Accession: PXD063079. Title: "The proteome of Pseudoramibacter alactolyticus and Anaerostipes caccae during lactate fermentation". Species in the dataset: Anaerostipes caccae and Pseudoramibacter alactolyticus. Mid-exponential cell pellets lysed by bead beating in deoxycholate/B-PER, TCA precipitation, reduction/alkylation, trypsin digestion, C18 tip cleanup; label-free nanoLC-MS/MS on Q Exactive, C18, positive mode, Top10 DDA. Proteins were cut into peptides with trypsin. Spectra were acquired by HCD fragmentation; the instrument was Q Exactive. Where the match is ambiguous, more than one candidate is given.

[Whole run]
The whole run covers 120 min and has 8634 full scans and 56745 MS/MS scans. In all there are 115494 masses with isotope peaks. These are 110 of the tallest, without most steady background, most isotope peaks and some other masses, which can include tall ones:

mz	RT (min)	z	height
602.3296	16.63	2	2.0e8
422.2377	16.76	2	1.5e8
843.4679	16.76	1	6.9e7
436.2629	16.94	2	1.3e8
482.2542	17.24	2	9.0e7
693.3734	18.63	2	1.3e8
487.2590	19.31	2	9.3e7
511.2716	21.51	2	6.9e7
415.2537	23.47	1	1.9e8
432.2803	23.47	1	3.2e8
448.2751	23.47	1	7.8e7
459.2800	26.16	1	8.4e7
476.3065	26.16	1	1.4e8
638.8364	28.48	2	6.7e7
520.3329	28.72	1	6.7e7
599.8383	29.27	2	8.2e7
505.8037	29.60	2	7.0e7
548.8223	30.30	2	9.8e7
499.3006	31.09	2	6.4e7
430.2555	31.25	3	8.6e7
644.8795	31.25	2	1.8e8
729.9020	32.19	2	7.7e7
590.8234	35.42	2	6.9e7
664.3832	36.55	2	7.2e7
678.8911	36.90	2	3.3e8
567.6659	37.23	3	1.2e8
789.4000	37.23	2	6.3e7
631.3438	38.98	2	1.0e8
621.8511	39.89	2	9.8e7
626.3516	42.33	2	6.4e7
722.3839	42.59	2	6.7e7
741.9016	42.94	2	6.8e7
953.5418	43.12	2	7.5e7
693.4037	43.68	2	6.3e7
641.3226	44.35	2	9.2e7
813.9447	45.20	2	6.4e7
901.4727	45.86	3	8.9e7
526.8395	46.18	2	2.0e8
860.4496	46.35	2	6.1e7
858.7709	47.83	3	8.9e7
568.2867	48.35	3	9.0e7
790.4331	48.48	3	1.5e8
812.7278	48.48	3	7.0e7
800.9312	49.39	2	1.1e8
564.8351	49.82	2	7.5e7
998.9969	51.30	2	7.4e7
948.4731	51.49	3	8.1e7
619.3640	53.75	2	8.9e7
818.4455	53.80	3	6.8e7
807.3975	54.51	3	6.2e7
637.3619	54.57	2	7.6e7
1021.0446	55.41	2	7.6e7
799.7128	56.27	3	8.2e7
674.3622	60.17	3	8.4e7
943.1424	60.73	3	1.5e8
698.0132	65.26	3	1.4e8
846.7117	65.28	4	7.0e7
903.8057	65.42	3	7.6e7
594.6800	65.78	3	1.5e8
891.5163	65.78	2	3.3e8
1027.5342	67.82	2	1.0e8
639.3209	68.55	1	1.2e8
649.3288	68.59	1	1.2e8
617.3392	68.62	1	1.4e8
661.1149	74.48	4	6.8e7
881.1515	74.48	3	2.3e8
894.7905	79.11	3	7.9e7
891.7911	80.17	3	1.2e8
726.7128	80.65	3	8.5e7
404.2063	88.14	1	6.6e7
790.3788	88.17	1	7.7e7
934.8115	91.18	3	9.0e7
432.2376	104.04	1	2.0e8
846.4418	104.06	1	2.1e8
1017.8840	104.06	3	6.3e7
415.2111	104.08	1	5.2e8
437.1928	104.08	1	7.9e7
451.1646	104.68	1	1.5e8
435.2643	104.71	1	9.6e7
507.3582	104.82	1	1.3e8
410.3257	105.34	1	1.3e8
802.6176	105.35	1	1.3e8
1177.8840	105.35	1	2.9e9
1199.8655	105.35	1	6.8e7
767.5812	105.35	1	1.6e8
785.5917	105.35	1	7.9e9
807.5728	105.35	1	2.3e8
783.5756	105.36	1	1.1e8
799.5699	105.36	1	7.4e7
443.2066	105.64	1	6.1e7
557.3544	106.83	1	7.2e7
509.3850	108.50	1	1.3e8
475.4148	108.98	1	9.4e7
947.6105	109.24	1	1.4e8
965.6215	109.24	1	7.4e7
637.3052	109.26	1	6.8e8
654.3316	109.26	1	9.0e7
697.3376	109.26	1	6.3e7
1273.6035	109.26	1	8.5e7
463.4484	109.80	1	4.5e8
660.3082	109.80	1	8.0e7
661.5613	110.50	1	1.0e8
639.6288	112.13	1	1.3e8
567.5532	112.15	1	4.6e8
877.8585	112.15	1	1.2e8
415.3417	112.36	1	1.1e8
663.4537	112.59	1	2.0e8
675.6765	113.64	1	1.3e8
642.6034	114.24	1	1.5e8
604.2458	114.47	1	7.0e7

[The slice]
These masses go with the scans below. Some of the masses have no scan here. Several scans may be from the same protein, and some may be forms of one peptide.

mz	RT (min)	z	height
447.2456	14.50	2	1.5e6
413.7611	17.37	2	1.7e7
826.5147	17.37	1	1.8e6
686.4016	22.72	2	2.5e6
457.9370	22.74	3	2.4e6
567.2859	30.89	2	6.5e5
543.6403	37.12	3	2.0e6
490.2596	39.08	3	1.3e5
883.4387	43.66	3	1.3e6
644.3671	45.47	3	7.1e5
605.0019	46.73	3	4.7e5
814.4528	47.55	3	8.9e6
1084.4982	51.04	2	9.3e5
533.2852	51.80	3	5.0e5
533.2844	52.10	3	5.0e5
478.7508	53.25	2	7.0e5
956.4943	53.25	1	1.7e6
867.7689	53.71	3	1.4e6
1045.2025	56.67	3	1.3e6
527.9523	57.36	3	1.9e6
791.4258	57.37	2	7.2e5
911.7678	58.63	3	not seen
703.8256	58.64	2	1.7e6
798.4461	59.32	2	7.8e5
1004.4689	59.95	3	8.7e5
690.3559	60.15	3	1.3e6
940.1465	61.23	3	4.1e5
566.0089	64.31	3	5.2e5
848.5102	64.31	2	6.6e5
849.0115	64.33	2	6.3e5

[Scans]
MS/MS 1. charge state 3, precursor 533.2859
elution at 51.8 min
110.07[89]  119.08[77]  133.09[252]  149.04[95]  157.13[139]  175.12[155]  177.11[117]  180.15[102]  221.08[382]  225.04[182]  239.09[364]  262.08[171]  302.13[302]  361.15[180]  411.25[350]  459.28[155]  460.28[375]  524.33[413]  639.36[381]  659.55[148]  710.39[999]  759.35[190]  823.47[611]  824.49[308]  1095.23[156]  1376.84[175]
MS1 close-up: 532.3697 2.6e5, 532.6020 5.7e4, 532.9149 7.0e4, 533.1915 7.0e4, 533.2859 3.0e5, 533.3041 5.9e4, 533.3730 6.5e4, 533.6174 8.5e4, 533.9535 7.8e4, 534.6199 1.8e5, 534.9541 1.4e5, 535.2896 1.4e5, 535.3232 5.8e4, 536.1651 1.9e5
Plausible peptides:
1. M(ox)NVTEALIADIVHR (confidence 0.99)
Protein: Ethanolamine utilization protein EutQ (HMP0721_1621, E6MI88)
Interpreted peaks:
110.07[89][imm. H]  119.08[77][none]  133.09[252][none]  149.04[95][none]  157.13[139][none]  175.12[155][y1]  177.11[117][none]  180.15[102][none]  221.08[382][none]  225.04[182][none]  239.09[364][none]  262.08[171][b2]  302.13[302][int(TEA)]  361.15[180][b3]  411.25[350][y3]  459.28[155][none]  460.28[375][none]  524.33[413][y4]  639.36[381][y5]  659.55[148][none]  710.39[999][y6]  759.35[190][none]  823.47[611][y7]  824.49[308][none]  1095.23[156][none]  1376.84[175][none]

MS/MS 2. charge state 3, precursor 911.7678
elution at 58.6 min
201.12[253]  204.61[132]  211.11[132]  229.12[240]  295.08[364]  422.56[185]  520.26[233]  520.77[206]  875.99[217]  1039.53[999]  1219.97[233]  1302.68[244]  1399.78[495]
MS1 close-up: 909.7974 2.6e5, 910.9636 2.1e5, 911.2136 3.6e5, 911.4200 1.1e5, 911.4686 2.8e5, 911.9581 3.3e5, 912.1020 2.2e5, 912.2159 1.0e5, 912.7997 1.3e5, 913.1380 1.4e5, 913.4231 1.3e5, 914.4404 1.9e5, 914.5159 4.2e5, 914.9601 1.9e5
Plausible peptides:
1. EVEVDAIC(cam)DGTDYLIPGIMEHVEK as its M+1 isotope (confidence 0.60)
Protein: Carbamoyl phosphate synthase large chain (carB, E6MJV2), if the peptide is right
Interpreted peaks:
201.12[253][a2]  204.61[132][none]  211.11[132][b2-H2O]  229.12[240][b2]  295.08[364][none]  422.56[185][none]  520.26[233][y9²⁺]  520.77[206][none]  875.99[217][none]  1039.53[999][y9]  1219.97[233][none]  1302.68[244][none]  1399.78[495][none]

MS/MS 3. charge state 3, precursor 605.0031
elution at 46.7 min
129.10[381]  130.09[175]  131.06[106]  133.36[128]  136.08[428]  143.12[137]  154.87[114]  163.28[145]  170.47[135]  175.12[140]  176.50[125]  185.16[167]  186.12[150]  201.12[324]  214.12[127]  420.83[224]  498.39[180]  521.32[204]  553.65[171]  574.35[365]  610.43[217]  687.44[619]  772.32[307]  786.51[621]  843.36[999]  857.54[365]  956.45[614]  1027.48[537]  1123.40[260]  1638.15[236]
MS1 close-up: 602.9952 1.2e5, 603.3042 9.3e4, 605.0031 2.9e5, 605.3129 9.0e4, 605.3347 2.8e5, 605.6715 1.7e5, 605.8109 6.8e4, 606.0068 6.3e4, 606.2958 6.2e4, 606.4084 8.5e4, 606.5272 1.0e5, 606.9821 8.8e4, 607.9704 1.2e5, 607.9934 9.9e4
Plausible peptides: unassigned

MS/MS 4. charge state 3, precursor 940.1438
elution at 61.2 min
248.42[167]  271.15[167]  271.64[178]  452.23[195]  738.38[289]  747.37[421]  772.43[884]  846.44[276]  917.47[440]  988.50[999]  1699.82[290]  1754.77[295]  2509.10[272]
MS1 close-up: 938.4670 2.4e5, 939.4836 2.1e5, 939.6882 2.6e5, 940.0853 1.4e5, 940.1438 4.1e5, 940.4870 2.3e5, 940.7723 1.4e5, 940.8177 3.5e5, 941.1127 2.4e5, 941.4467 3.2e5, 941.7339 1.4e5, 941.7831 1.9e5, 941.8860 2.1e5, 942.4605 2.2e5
Plausible peptides:
1. LPPFFAVPTTAGSGSEASIAAVVTNEER (confidence 0.60)
Protein: Alcohol dehydrogenase, iron-dependent (HMP0721_2276, E6MJU1), if the peptide is right
Interpreted peaks:
248.42[167][none]  271.15[167][none]  271.64[178][none]  452.23[195][none]  738.38[289][y14²⁺]  747.37[421][y6]  772.43[884][b7]  846.44[276][y7]  917.47[440][y8]  988.50[999][y9]  1699.82[290][b18-H2O]  1754.77[295][none]  2509.10[272][none]

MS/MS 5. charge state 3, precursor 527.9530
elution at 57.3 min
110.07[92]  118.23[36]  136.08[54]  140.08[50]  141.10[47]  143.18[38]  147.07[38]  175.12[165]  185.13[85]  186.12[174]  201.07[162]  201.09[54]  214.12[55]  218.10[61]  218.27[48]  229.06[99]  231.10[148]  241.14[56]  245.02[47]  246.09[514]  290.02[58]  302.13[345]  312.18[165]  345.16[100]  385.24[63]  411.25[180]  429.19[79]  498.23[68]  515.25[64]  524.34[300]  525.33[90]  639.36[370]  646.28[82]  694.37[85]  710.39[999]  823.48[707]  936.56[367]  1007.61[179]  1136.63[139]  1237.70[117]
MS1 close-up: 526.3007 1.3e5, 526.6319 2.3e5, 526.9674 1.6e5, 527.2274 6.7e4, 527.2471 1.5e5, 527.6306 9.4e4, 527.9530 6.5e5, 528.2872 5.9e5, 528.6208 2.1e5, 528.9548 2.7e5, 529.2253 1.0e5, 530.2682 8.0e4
Against scan 1, the neutral mass is about 16.00 Da lighter. Recurring here: that scan's y1, y3, y4, y5, y6 and y7. Moved by the same mass: that scan's b2 to 246.09, b3 to 345.16.
Plausible peptides:
1. MNVTEALIADIVHR (confidence 0.99)
Protein: Ethanolamine utilization protein EutQ (HMP0721_1621, E6MI88)
Interpreted peaks:
110.07[92][imm. H]  118.23[36][none]  136.08[54][none]  140.08[50][none]  141.10[47][none]  143.18[38][none]  147.07[38][none]  175.12[165][y1]  185.13[85][int(AL)]  186.12[174][int(NV-CO)]  201.07[162][none]  201.09[54][int(EA)]  214.12[55][int(NV)]  218.10[61][a2]  218.27[48][none]  229.06[99][b2-NH3]  231.10[148][int(TE)]  241.14[56][none]  245.02[47][none]  246.09[514][b2]  290.02[58][none]  302.13[345][int(TEA)]  312.18[165][y2]  345.16[100][b3]  385.24[63][none]  411.25[180][y3]  429.19[79][b4-NH3]  498.23[68][none]  515.25[64][none]  524.34[300][y4]  525.33[90][none]  639.36[370][y5]  646.28[82][b6]  694.37[85][none]  710.39[999][y6]  823.48[707][y7]  936.56[367][y8]  1007.61[179][y9]  1136.63[139][y10]  1237.70[117][y11]

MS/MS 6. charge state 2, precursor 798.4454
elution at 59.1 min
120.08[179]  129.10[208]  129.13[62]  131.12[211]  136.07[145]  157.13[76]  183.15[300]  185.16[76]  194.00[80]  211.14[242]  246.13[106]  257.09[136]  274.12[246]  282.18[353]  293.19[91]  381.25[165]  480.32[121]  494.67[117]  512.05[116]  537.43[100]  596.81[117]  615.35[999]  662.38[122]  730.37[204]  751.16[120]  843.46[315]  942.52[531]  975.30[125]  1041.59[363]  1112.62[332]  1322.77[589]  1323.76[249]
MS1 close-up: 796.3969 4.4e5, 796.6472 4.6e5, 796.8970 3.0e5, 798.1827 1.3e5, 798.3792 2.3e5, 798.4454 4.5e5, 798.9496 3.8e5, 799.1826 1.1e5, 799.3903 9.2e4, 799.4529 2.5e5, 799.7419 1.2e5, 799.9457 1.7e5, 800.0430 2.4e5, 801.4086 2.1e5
Plausible peptides:
1. LC(cam)PLAVVLDPELTR (confidence 0.99)
Protein: Alcohol dehydrogenase, iron-dependent (HMP0721_2276, E6MJU1)
Interpreted peaks:
120.08[179][none]  129.10[208][none]  129.13[62][none]  131.12[211][none]  136.07[145][none]  157.13[76][none]  183.15[300][int(PL-CO)]  185.16[76][none]  194.00[80][none]  211.14[242][int(PL)]  246.13[106][a2]  257.09[136][none]  274.12[246][b2]  282.18[353][int(PLA)]  293.19[91][none]  381.25[165][int(PLAV)]  480.32[121][int(PLAVV)]  494.67[117][none]  512.05[116][none]  537.43[100][none]  596.81[117][none]  615.35[999][y5]  662.38[122][none]  730.37[204][y6]  751.16[120][none]  843.46[315][y7]  942.52[531][y8]  975.30[125][none]  1041.59[363][y9]  1112.62[332][y10]  1322.77[589][y12]  1323.76[249][none]

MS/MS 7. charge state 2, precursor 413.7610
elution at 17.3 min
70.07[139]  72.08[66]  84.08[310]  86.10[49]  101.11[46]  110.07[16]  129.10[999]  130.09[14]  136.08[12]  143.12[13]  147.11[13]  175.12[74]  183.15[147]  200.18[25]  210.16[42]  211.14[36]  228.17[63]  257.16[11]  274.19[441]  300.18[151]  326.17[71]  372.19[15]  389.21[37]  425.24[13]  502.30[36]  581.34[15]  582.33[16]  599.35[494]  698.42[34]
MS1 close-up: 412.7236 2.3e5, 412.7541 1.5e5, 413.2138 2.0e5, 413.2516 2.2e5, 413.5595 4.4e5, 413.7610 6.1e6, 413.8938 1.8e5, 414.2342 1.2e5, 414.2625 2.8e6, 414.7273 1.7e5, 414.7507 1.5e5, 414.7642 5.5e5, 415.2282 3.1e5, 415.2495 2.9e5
Plausible peptides:
1. KVPLDVR (confidence 0.99)
Protein: Co-chaperonin GroES (groS, E6MF27)
Interpreted peaks:
70.07[139][imm. P]  72.08[66][imm. V]  84.08[310][imm. K-NH3]  86.10[49][imm. L/I]  101.11[46][a1]  110.07[16][none]  129.10[999][none]  130.09[14][none]  136.08[12][none]  143.12[13][none]  147.11[13][none]  175.12[74][y1]  183.15[147][none]  200.18[25][a2]  210.16[42][b2-H2O]  211.14[36][b2-NH3]  228.17[63][b2]  257.16[11][y2-NH3]  274.19[441][y2]  300.18[151][y5²⁺]  326.17[71][int(PLD)]  372.19[15][y3-NH3]  389.21[37][y3]  425.24[13][int(VPLD)]  502.30[36][y4]  581.34[15][y5-H2O]  582.33[16][y5-NH3]  599.35[494][y5]  698.42[34][y6]

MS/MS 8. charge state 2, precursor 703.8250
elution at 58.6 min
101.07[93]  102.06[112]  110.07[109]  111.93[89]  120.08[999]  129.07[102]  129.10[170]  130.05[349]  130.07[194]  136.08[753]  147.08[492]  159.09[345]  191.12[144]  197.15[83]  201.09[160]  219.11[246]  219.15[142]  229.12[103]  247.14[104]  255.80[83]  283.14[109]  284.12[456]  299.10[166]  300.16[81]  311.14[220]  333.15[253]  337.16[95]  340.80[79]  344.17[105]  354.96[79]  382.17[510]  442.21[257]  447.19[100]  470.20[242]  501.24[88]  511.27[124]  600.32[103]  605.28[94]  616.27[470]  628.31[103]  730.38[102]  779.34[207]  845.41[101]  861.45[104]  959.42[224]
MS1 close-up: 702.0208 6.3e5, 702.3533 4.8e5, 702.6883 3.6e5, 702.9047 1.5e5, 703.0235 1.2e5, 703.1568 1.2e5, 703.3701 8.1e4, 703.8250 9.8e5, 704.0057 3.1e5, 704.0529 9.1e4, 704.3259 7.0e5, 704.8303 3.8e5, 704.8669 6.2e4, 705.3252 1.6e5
Plausible peptides:
1. FAYFVYPADWQ (confidence 0.99)
Protein: Ethanolamine utilization protein EutQ (HMP0721_1621, E6MI88)
Interpreted peaks:
101.07[93][imm. Q]  102.06[112][none]  110.07[109][none]  111.93[89][none]  120.08[999][imm. F]  129.07[102][y1-H2O]  129.10[170][none]  130.05[349][y1-NH3]  130.07[194][none]  136.08[753][imm. Y]  147.08[492][y1]  159.09[345][imm. W]  191.12[144][a2]  197.15[83][none]  201.09[160][none]  219.11[246][b2]  219.15[142][int(FV-CO)]  229.12[103][none]  247.14[104][int(FV)]  255.80[83][none]  283.14[109][int(YF-CO)]  284.12[456][int(PAD)]  299.10[166][none]  300.16[81][none]  311.14[220][int(YF)]  333.15[253][y2]  337.16[95][none]  340.80[79][none]  344.17[105][none]  354.96[79][none]  382.17[510][b3]  442.21[257][none]  447.19[100][int(YPAD)]  470.20[242][int(PADW)]  501.24[88][none]  511.27[124][none]  600.32[103][a5]  605.28[94][none]  616.27[470][y5]  628.31[103][b5]  730.38[102][none]  779.34[207][y6]  845.41[101][none]  861.45[104][none]  959.42[224][none]

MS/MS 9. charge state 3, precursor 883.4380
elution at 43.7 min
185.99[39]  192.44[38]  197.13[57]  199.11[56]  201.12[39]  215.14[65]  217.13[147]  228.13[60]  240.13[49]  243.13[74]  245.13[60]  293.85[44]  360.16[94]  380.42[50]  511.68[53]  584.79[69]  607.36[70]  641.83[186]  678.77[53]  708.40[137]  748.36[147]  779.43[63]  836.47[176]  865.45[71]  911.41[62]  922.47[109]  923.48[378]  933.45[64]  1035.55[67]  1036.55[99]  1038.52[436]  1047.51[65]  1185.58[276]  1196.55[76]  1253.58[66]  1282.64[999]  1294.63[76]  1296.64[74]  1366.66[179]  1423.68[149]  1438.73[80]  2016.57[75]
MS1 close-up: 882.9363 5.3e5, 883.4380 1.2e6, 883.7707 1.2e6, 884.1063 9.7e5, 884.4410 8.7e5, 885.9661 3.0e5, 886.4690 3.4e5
Plausible peptides:
1. M(ox)ERYIMALDAGTTSNRC(cam)ILFNR (confidence 0.25)
Interpreted peaks:
185.99[39][none]  192.44[38][none]  197.13[57][none]  199.11[56][none]  201.12[39][none]  215.14[65][none]  217.13[147][none]  228.13[60][none]  240.13[49][none]  243.13[74][none]  245.13[60][none]  293.85[44][none]  360.16[94][none]  380.42[50][none]  511.68[53][none]  584.79[69][none]  607.36[70][none]  641.83[186][none]  678.77[53][none]  708.40[137][none]  748.36[147][none]  779.43[63][none]  836.47[176][none]  865.45[71][none]  911.41[62][b7]  922.47[109][none]  923.48[378][none]  933.45[64][none]  1035.55[67][none]  1036.55[99][none]  1038.52[436][none]  1047.51[65][none]  1185.58[276][none]  1196.55[76][none]  1253.58[66][none]  1282.64[999][none]  1294.63[76][none]  1296.64[74][none]  1366.66[179][none]  1423.68[149][none]  1438.73[80][y12]  2016.57[75][none]

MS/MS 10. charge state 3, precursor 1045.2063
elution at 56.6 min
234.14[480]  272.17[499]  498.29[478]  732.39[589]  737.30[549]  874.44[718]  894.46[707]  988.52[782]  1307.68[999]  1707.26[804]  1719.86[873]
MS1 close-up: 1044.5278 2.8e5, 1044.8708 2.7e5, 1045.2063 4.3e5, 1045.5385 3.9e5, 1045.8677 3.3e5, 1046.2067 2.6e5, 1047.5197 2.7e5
Plausible peptides:
1. IADKYPADLVLVDPDAEWQVNSAQFISK as its M+1 isotope (confidence 0.60)
Protein: Amidohydrolase family protein (HMP0721_2264, E6MJS9), if the peptide is right
Interpreted peaks:
234.14[480][y2]  272.17[499][none]  498.29[478][none]  732.39[589][none]  737.30[549][none]  874.44[718][b8]  894.46[707][y8]  988.52[782][none]  1307.68[999][y11]  1707.26[804][none]  1719.86[873][y15]

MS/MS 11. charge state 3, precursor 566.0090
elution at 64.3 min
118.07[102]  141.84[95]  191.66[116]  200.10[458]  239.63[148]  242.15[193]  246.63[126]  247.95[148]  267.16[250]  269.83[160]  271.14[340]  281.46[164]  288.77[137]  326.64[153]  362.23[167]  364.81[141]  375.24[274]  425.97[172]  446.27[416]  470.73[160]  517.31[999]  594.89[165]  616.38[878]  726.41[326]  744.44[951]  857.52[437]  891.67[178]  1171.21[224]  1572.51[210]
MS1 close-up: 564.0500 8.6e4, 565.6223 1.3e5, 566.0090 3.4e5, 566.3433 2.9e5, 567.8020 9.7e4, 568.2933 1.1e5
Plausible peptides:
1. AQALGLATLIQVAAVTR (confidence 0.99)
Protein: Amidohydrolase family protein (HMP0721_2264, E6MJS9)
Interpreted peaks:
118.07[102][none]  141.84[95][none]  191.66[116][none]  200.10[458][b2]  239.63[148][none]  242.15[193][int(IQ)]  246.63[126][none]  247.95[148][none]  267.16[250][none]  269.83[160][none]  271.14[340][b3]  281.46[164][none]  288.77[137][none]  326.64[153][none]  362.23[167][none]  364.81[141][none]  375.24[274][y3]  425.97[172][none]  446.27[416][y4]  470.73[160][none]  517.31[999][y5]  594.89[165][none]  616.38[878][y6]  726.41[326][b8]  744.44[951][y7]  857.52[437][y8]  891.67[178][none]  1171.21[224][none]  1572.51[210][none]

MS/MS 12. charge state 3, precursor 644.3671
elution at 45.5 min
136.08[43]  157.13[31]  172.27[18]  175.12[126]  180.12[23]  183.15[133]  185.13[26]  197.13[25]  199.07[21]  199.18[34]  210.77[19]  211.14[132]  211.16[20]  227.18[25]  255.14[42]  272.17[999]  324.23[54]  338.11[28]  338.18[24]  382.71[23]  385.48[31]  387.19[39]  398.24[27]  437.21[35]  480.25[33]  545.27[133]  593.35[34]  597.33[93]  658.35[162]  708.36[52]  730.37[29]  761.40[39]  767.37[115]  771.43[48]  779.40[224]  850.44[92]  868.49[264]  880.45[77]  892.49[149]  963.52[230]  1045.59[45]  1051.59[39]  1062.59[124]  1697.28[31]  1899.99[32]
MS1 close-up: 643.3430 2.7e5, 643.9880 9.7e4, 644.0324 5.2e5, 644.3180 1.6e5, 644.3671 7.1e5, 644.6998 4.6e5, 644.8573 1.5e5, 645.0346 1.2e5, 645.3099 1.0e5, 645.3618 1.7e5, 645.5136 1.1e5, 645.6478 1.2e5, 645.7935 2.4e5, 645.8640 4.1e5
Plausible peptides:
1. LTQHLDAIAVPILGTDPR as its M+1 isotope (confidence 0.99)
Protein: Carbamoyl phosphate synthase large chain (carB, E6MJV2)
Interpreted peaks:
136.08[43][none]  157.13[31][int(AI-CO)]  172.27[18][none]  175.12[126][y1]  180.12[23][none]  183.15[133][int(PI-CO)]  185.13[26][int(AI)]  197.13[25][b2-H2O]  199.07[21][none]  199.18[34][int(IL-CO)]  210.77[19][none]  211.14[132][int(PI)]  211.16[20][none]  227.18[25][int(IL)]  255.14[42][y2-NH3]  272.17[999][y2]  324.23[54][int(PIL)]  338.11[28][none]  338.18[24][none]  382.71[23][none]  385.48[31][none]  387.19[39][int(LGTD)]  398.24[27][none]  437.21[35][int(HLDA)]  480.25[33][b4]  545.27[133][y5]  593.35[34][b5]  597.33[93][none]  658.35[162][y6]  708.36[52][b6]  730.37[29][none]  761.40[39][b7-H2O]  767.37[115][none]  771.43[48][y7]  779.40[224][b7]  850.44[92][none]  868.49[264][y8]  880.45[77][none]  892.49[149][b8]  963.52[230][b9]  1045.59[45][none]  1051.59[39][none]  1062.59[124][b10]  1697.28[31][none]  1899.99[32][none]

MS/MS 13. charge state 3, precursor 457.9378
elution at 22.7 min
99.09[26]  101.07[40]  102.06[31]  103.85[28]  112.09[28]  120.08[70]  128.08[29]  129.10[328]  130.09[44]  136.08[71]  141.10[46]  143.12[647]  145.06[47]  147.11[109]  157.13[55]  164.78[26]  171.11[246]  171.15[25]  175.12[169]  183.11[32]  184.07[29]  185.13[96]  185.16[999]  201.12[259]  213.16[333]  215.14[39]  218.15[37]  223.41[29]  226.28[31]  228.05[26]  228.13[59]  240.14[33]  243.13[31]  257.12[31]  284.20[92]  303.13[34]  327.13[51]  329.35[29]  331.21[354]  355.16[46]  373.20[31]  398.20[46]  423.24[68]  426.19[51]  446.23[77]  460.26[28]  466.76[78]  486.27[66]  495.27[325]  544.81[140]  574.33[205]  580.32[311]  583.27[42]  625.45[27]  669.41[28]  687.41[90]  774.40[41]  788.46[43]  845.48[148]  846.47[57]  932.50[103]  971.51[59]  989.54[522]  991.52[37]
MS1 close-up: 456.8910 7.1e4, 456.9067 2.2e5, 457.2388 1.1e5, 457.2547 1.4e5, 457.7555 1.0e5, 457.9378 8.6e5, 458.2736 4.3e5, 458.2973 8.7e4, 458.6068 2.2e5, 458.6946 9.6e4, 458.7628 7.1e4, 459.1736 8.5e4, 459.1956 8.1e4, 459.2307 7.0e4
Plausible peptides:
1. VIAVGSGEVIDGKK (confidence 0.90)
Protein: Co-chaperonin GroES (groS, E6MF27)
Interpreted peaks:
99.09[26][none]  101.07[40][none]  102.06[31][imm. E]  103.85[28][none]  112.09[28][none]  120.08[70][none]  128.08[29][none]  129.10[328][y1-H2O]  130.09[44][y1-NH3]  136.08[71][none]  141.10[46][none]  143.12[647][int(AV-CO)]  145.06[47][int(GS)]  147.11[109][y1]  157.13[55][int(IA-CO)]  164.78[26][none]  171.11[246][int(AV)]  171.15[25][none]  175.12[169][none]  183.11[32][none]  184.07[29][none]  185.13[96][int(IA)]  185.16[999][a2]  201.12[259][none]  213.16[333][b2]  215.14[39][none]  218.15[37][none]  223.41[29][none]  226.28[31][none]  228.05[26][none]  228.13[59][none]  240.14[33][none]  243.13[31][none]  257.12[31][none]  284.20[92][b3]  303.13[34][none]  327.13[51][none]  329.35[29][none]  331.21[354][none]  355.16[46][none]  373.20[31][none]  398.20[46][none]  423.24[68][y8²⁺]  426.19[51][none]  446.23[77][none]  460.26[28][none]  466.76[78][y9²⁺]  486.27[66][y10-H2O²⁺]  495.27[325][y10²⁺]  544.81[140][y11²⁺]  574.33[205][none]  580.32[311][y12²⁺]  583.27[42][none]  625.45[27][none]  669.41[28][none]  687.41[90][none]  774.40[41][none]  788.46[43][y7]  845.48[148][y8]  846.47[57][none]  932.50[103][y9]  971.51[59][y10-H2O]  989.54[522][y10]  991.52[37][none]

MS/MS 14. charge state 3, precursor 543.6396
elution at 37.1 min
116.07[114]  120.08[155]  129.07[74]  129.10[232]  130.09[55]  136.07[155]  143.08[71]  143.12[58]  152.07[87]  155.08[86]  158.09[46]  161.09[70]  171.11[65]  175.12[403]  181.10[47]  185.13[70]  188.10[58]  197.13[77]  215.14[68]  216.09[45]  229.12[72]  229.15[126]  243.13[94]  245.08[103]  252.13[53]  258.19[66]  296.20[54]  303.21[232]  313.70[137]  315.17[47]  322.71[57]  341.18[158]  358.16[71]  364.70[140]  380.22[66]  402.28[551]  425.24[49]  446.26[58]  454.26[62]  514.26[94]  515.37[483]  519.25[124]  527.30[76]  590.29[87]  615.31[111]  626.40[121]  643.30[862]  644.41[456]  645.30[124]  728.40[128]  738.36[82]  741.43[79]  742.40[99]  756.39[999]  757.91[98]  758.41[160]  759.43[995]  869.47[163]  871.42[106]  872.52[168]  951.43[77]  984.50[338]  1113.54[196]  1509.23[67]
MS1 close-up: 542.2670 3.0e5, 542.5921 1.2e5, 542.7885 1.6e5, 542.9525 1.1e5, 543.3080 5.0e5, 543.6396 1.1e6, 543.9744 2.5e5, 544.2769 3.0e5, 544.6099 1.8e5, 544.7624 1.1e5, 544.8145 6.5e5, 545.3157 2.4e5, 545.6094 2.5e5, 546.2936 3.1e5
Plausible peptides:
1. IERDELLDELVKR as its M+1 isotope (confidence 0.99)
Protein: Uncharacterized protein (HMP0721_1019, E6MG86)
Interpreted peaks:
116.07[114][none]  120.08[155][none]  129.07[74][none]  129.10[232][none]  130.09[55][none]  136.07[155][none]  143.08[71][none]  143.12[58][none]  152.07[87][none]  155.08[86][none]  158.09[46][y1-NH3]  161.09[70][none]  171.11[65][none]  175.12[403][y1]  181.10[47][none]  185.13[70][none]  188.10[58][none]  197.13[77][none]  215.14[68][a2]  216.09[45][none]  229.12[72][int(LD)]  229.15[126][none]  243.13[94][b2]  245.08[103][int(DE)]  252.13[53][none]  258.19[66][y4²⁺]  296.20[54][none]  303.21[232][y2]  313.70[137][y5-H2O²⁺]  315.17[47][none]  322.71[57][y5²⁺]  341.18[158][none]  358.16[71][int(DEL)]  364.70[140][none]  380.22[66][y6²⁺]  402.28[551][y3]  425.24[49][none]  446.26[58][none]  454.26[62][none]  514.26[94][b4]  515.37[483][y4]  519.25[124][none]  527.30[76][none]  590.29[87][none]  615.31[111][a5]  626.40[121][y5-H2O]  643.30[862][b5]  644.41[456][y5]  645.30[124][none]  728.40[128][a6]  738.36[82][none]  741.43[79][none]  742.40[99][none]  756.39[999][b6]  757.91[98][y12²⁺]  758.41[160][y12²⁺ isotope]  759.43[995][y6]  869.47[163][b7]  871.42[106][none]  872.52[168][y7]  951.43[77][none]  984.50[338][b8]  1113.54[196][b9]  1509.23[67][none]

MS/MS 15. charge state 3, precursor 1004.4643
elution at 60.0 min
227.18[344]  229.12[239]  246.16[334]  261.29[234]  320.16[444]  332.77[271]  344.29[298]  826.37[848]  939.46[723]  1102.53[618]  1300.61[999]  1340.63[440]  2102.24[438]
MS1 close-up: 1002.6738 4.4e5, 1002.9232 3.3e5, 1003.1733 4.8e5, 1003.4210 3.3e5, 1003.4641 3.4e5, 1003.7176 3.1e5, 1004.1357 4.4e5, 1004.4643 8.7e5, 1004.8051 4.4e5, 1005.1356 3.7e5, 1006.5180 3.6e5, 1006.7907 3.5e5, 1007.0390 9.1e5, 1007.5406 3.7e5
Plausible peptides:
1. GYNPVN(deam)QIVGYVM(ox)SGDPTYITSYNDAR (confidence 0.25)
2. GYN(deam)PVNQIVGYVM(ox)SGDPTYITSYNDAR (confidence 0.25)
3. GYNPVNQIVGYVM(ox)SGDPTYITSYNDAR as its M+1 isotope (confidence 0.05)
4. GYNPVNQ(deam)IVGYVM(ox)SGDPTYITSYNDAR (confidence 0.05)
Either deamidation, or the instrument picked a heavier isotope.
Protein: Uncharacterized protein (HMP0721_1019, E6MG86), if the peptide is right
Interpreted peaks under the best match:
227.18[344][none]  229.12[239][none]  246.16[334][y2]  261.29[234][none]  320.16[444][int(VGY)]  332.77[271][none]  344.29[298][none]  826.37[848][y7]  939.46[723][y8]  1102.53[618][y9]  1300.61[999][y11]  1340.63[440][none]  2102.24[438][none]

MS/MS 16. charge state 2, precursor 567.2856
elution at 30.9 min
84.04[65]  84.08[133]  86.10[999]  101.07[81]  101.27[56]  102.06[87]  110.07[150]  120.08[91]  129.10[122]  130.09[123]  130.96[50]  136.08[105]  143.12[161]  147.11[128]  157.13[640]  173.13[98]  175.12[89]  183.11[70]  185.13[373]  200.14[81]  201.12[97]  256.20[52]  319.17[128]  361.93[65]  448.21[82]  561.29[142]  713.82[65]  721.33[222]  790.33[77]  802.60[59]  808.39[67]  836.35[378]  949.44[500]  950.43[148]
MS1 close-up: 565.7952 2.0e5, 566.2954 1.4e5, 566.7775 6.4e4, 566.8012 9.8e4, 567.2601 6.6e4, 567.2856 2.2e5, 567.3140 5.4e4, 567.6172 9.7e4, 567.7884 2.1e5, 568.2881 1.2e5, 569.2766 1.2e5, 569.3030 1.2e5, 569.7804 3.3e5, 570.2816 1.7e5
Plausible peptides:
1. AILDC(cam)LESGR (confidence 0.99)
Protein: Carbamoyl phosphate synthase large chain (carB, E6MJV2)
Interpreted peaks:
84.04[65][imm. E-H2O]  84.08[133][none]  86.10[999][imm. L/I]  101.07[81][none]  101.27[56][none]  102.06[87][imm. E]  110.07[150][none]  120.08[91][none]  129.10[122][none]  130.09[123][none]  130.96[50][none]  136.08[105][none]  143.12[161][none]  147.11[128][none]  157.13[640][a2]  173.13[98][none]  175.12[89][y1]  183.11[70][none]  185.13[373][b2]  200.14[81][none]  201.12[97][none]  256.20[52][none]  319.17[128][y3]  361.93[65][none]  448.21[82][y4]  561.29[142][y5]  713.82[65][none]  721.33[222][y6]  790.33[77][none]  802.60[59][none]  808.39[67][none]  836.35[378][y7]  949.44[500][y8]  950.43[148][none]

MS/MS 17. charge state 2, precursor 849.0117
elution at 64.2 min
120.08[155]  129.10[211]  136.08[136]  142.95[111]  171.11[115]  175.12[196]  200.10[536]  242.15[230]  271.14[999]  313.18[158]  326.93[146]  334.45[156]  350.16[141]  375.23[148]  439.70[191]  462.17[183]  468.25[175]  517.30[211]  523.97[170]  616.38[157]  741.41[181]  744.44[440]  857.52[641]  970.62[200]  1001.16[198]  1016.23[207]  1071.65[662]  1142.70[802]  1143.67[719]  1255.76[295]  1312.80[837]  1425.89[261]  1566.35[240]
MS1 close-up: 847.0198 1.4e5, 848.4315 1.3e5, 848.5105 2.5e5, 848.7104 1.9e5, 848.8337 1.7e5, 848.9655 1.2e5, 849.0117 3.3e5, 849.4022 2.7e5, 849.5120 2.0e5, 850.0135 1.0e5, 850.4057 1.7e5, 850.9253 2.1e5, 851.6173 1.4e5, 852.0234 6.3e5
Plausible peptides:
1. AQALGLATLIQVAAVTR as its M+1 isotope (confidence 0.99)
Protein: Amidohydrolase family protein (HMP0721_2264, E6MJS9)
Interpreted peaks:
120.08[155][none]  129.10[211][none]  136.08[136][none]  142.95[111][none]  171.11[115][int(LG)]  175.12[196][y1]  200.10[536][b2]  242.15[230][int(IQ)]  271.14[999][b3]  313.18[158][int(QAL)]  326.93[146][none]  334.45[156][none]  350.16[141][none]  375.23[148][y3]  439.70[191][none]  462.17[183][none]  468.25[175][none]  517.30[211][y5]  523.97[170][none]  616.38[157][y6]  741.41[181][none]  744.44[440][y7]  857.52[641][y8]  970.62[200][y9]  1001.16[198][none]  1016.23[207][none]  1071.65[662][y10]  1142.70[802][y11]  1143.67[719][none]  1255.76[295][y12]  1312.80[837][y13]  1425.89[261][y14]  1566.35[240][none]

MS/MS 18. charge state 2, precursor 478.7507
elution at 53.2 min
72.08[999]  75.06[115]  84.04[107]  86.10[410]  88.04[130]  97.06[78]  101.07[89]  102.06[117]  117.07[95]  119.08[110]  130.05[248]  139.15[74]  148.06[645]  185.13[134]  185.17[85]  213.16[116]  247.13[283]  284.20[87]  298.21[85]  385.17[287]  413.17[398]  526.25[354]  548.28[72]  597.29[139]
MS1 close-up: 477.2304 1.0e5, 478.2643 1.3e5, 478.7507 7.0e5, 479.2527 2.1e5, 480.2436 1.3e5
Plausible peptides:
1. (pyro)-QSDVLAIVE (confidence 0.99)
Protein: Co-chaperonin GroES (groS, E6MF27)
Interpreted peaks:
72.08[999][imm. V]  75.06[115][none]  84.04[107][a1]  86.10[410][imm. L/I]  88.04[130][imm. D]  97.06[78][none]  101.07[89][imm. Q]  102.06[117][imm. E]  117.07[95][none]  119.08[110][none]  130.05[248][y1-H2O]  139.15[74][none]  148.06[645][y1]  185.13[134][int(LA)]  185.17[85][int(VL-CO)]  213.16[116][int(VL)]  247.13[283][y2]  284.20[87][int(VLA)]  298.21[85][int(LAI)]  385.17[287][a4]  413.17[398][b4]  526.25[354][b5]  548.28[72][none]  597.29[139][b6]

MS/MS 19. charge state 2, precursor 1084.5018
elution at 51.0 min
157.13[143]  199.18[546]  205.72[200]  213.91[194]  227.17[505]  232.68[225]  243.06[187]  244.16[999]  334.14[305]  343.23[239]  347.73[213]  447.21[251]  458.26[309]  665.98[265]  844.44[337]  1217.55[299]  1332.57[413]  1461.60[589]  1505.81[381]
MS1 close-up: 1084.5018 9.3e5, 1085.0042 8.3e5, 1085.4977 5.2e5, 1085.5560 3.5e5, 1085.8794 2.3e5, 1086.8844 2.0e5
Plausible peptides:
1. LIFDAFEDEEDAESVDVPK (confidence 0.90)
Protein: Ribosome hibernation promoting factor (raiA, E6MGH6)
Interpreted peaks:
157.13[143][none]  199.18[546][a2]  205.72[200][none]  213.91[194][none]  227.17[505][b2]  232.68[225][none]  243.06[187][none]  244.16[999][y2]  334.14[305][int(FDA)]  343.23[239][y3]  347.73[213][none]  447.21[251][none]  458.26[309][y4]  665.98[265][none]  844.44[337][y8]  1217.55[299][y11]  1332.57[413][y12]  1461.60[589][y13]  1505.81[381][none]

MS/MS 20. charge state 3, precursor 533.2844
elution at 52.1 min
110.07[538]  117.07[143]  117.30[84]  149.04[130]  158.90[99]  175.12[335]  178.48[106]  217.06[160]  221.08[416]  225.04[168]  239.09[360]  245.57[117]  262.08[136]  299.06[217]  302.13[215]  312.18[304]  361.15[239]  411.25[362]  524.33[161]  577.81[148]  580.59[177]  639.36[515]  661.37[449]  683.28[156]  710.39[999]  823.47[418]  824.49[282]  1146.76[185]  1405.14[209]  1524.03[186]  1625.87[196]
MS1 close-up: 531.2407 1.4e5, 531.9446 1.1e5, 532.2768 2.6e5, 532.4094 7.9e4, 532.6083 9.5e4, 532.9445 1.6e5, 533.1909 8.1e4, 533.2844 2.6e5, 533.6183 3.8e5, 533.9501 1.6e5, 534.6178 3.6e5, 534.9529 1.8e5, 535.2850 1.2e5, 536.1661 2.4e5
The same precursor as scan 1 and at about the same time. The peaks in common include scan 1's b2, b3, y1, y3, y4, y5, y6 and y7.
Plausible peptides:
1. M(ox)NVTEALIADIVHR (confidence 0.99)
Protein: Ethanolamine utilization protein EutQ (HMP0721_1621, E6MI88)
Interpreted peaks:
110.07[538][imm. H]  117.07[143][none]  117.30[84][none]  149.04[130][none]  158.90[99][none]  175.12[335][y1]  178.48[106][none]  217.06[160][none]  221.08[416][none]  225.04[168][none]  239.09[360][none]  245.57[117][none]  262.08[136][b2]  299.06[217][none]  302.13[215][int(TEA)]  312.18[304][y2]  361.15[239][b3]  411.25[362][y3]  524.33[161][y4]  577.81[148][none]  580.59[177][none]  639.36[515][y5]  661.37[449][none]  683.28[156][none]  710.39[999][y6]  823.47[418][y7]  824.49[282][none]  1146.76[185][none]  1405.14[209][none]  1524.03[186][none]  1625.87[196][none]

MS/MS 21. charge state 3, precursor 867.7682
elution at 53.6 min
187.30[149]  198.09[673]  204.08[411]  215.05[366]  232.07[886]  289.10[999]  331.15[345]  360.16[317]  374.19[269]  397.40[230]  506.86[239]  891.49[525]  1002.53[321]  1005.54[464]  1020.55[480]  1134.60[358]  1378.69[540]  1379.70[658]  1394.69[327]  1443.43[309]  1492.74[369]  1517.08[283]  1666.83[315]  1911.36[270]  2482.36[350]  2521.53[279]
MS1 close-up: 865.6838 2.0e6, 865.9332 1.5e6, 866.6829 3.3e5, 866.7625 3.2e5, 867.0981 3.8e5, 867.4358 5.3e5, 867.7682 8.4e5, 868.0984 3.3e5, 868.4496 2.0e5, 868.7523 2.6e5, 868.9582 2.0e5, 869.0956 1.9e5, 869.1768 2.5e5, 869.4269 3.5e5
Plausible peptides: unassigned

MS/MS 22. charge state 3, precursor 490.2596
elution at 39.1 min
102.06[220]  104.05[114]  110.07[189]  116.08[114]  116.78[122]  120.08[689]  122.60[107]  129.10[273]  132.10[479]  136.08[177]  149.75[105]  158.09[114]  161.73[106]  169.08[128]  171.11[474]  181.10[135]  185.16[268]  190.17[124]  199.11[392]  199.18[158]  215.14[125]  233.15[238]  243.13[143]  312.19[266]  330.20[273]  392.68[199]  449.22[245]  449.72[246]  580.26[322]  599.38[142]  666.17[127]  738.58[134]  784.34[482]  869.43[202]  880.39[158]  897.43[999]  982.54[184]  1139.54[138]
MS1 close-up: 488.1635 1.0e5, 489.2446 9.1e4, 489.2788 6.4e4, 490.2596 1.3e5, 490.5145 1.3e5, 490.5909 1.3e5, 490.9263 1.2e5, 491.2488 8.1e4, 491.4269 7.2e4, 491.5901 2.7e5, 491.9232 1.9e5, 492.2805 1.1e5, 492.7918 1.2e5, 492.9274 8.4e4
Plausible peptides:
1. RHDGNFGLIEPTL (confidence 0.90)
Protein: Ribosome hibernation promoting factor (raiA, E6MGH6)
Interpreted peaks:
102.06[220][imm. E]  104.05[114][none]  110.07[189][imm. H]  116.08[114][none]  116.78[122][none]  120.08[689][imm. F]  122.60[107][none]  129.10[273][none]  132.10[479][y1]  136.08[177][none]  149.75[105][none]  158.09[114][none]  161.73[106][none]  169.08[128][none]  171.11[474][int(GL)]  181.10[135][int(PT-H2O)]  185.16[268][none]  190.17[124][none]  199.11[392][int(PT)]  199.18[158][none]  215.14[125][y2-H2O]  233.15[238][y2]  243.13[143][int(IE)]  312.19[266][y3-H2O]  330.20[273][y3]  392.68[199][b7²⁺]  449.22[245][b8²⁺]  449.72[246][none]  580.26[322][b5]  599.38[142][none]  666.17[127][none]  738.58[134][none]  784.34[482][b7]  869.43[202][a8]  880.39[158][b8-NH3]  897.43[999][b8]  982.54[184][none]  1139.54[138][none]

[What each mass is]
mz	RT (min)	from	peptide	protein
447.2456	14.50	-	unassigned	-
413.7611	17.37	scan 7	KVPLDVR	groS
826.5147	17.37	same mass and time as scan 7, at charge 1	KVPLDVR	groS
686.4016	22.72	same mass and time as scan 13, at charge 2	VIAVGSGEVIDGKK	groS
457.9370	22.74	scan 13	VIAVGSGEVIDGKK	groS
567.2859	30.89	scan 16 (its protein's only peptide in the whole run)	AILDC(cam)LESGR	carB (rests on one peptide)
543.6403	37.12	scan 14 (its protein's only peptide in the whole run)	IERDELLDELVKR as its M+1 isotope	Uncharacterized protein (E6MG86) (rests on one peptide)
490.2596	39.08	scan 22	RHDGNFGLIEPTL	raiA
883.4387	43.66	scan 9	M(ox)ERYIMALDAGTTSNRC(cam)ILFNR (only a guess)	-
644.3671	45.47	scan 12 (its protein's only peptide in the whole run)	LTQHLDAIAVPILGTDPR as its M+1 isotope	carB (rests on one peptide)
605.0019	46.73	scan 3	unassigned	-
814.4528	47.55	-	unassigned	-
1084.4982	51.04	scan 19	LIFDAFEDEEDAESVDVPK	raiA
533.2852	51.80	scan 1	M(ox)NVTEALIADIVHR	Ethanolamine utilization protein EutQ (E6MI88)
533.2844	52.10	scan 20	M(ox)NVTEALIADIVHR	Ethanolamine utilization protein EutQ (E6MI88)
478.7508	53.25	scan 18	(pyro)-QSDVLAIVE	groS
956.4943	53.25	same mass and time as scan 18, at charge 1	(pyro)-QSDVLAIVE	groS
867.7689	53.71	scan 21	unassigned	-
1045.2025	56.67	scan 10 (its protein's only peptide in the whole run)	IADKYPADLVLVDPDAEWQVNSAQFISK as its M+1 isotope (uncertain)	Amidohydrolase family protein (E6MJS9), if the peptide is right (rests on one peptide)
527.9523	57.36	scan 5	MNVTEALIADIVHR	Ethanolamine utilization protein EutQ (E6MI88)
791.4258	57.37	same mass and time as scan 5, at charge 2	MNVTEALIADIVHR	Ethanolamine utilization protein EutQ (E6MI88)
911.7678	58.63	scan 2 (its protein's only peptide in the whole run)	EVEVDAIC(cam)DGTDYLIPGIMEHVEK as its M+1 isotope (uncertain)	carB, if the peptide is right (rests on one peptide)
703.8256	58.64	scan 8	FAYFVYPADWQ	Ethanolamine utilization protein EutQ (E6MI88)
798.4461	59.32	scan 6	LC(cam)PLAVVLDPELTR	Alcohol dehydrogenase, iron-dependent (E6MJU1)
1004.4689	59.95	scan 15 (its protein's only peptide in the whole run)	GYNPVN(deam)QIVGYVM(ox)SGDPTYITSYNDAR (only a guess)	Uncharacterized protein (E6MG86), if the peptide is right (rests on one peptide)
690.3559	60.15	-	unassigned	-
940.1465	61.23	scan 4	LPPFFAVPTTAGSGSEASIAAVVTNEER (uncertain)	Alcohol dehydrogenase, iron-dependent (E6MJU1), if the peptide is right
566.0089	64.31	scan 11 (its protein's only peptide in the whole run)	AQALGLATLIQVAAVTR	Amidohydrolase family protein (E6MJS9) (rests on one peptide)
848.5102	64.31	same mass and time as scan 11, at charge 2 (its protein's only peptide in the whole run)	AQALGLATLIQVAAVTR	Amidohydrolase family protein (E6MJS9) (rests on one peptide)
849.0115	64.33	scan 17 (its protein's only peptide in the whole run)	AQALGLATLIQVAAVTR as its M+1 isotope	Amidohydrolase family protein (E6MJS9) (rests on one peptide)

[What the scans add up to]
- Scans 1, 5, 8 and 20: 2 peptides of Ethanolamine utilization protein EutQ (HMP0721_1621, E6MI88). These scans cover residues 1-14 and 134-144 of its 144 residues.
- Scans 7, 13 and 18: 3 peptides of Co-chaperonin GroES (groS, E6MF27). These scans cover residues 40-59 and 86-94 of its 94 residues.
- Scans 12 and 16: 2 peptides of Carbamoyl phosphate synthase large chain (carB, E6MJV2). These scans cover residues 658-675 and 1059-1068 of its 1081 residues. Scan 2 may belong here too.
- Scans 19 and 22: 2 peptides of Ribosome hibernation promoting factor (raiA, E6MGH6). These scans cover residues 110-128 and 173-185 of its 185 residues.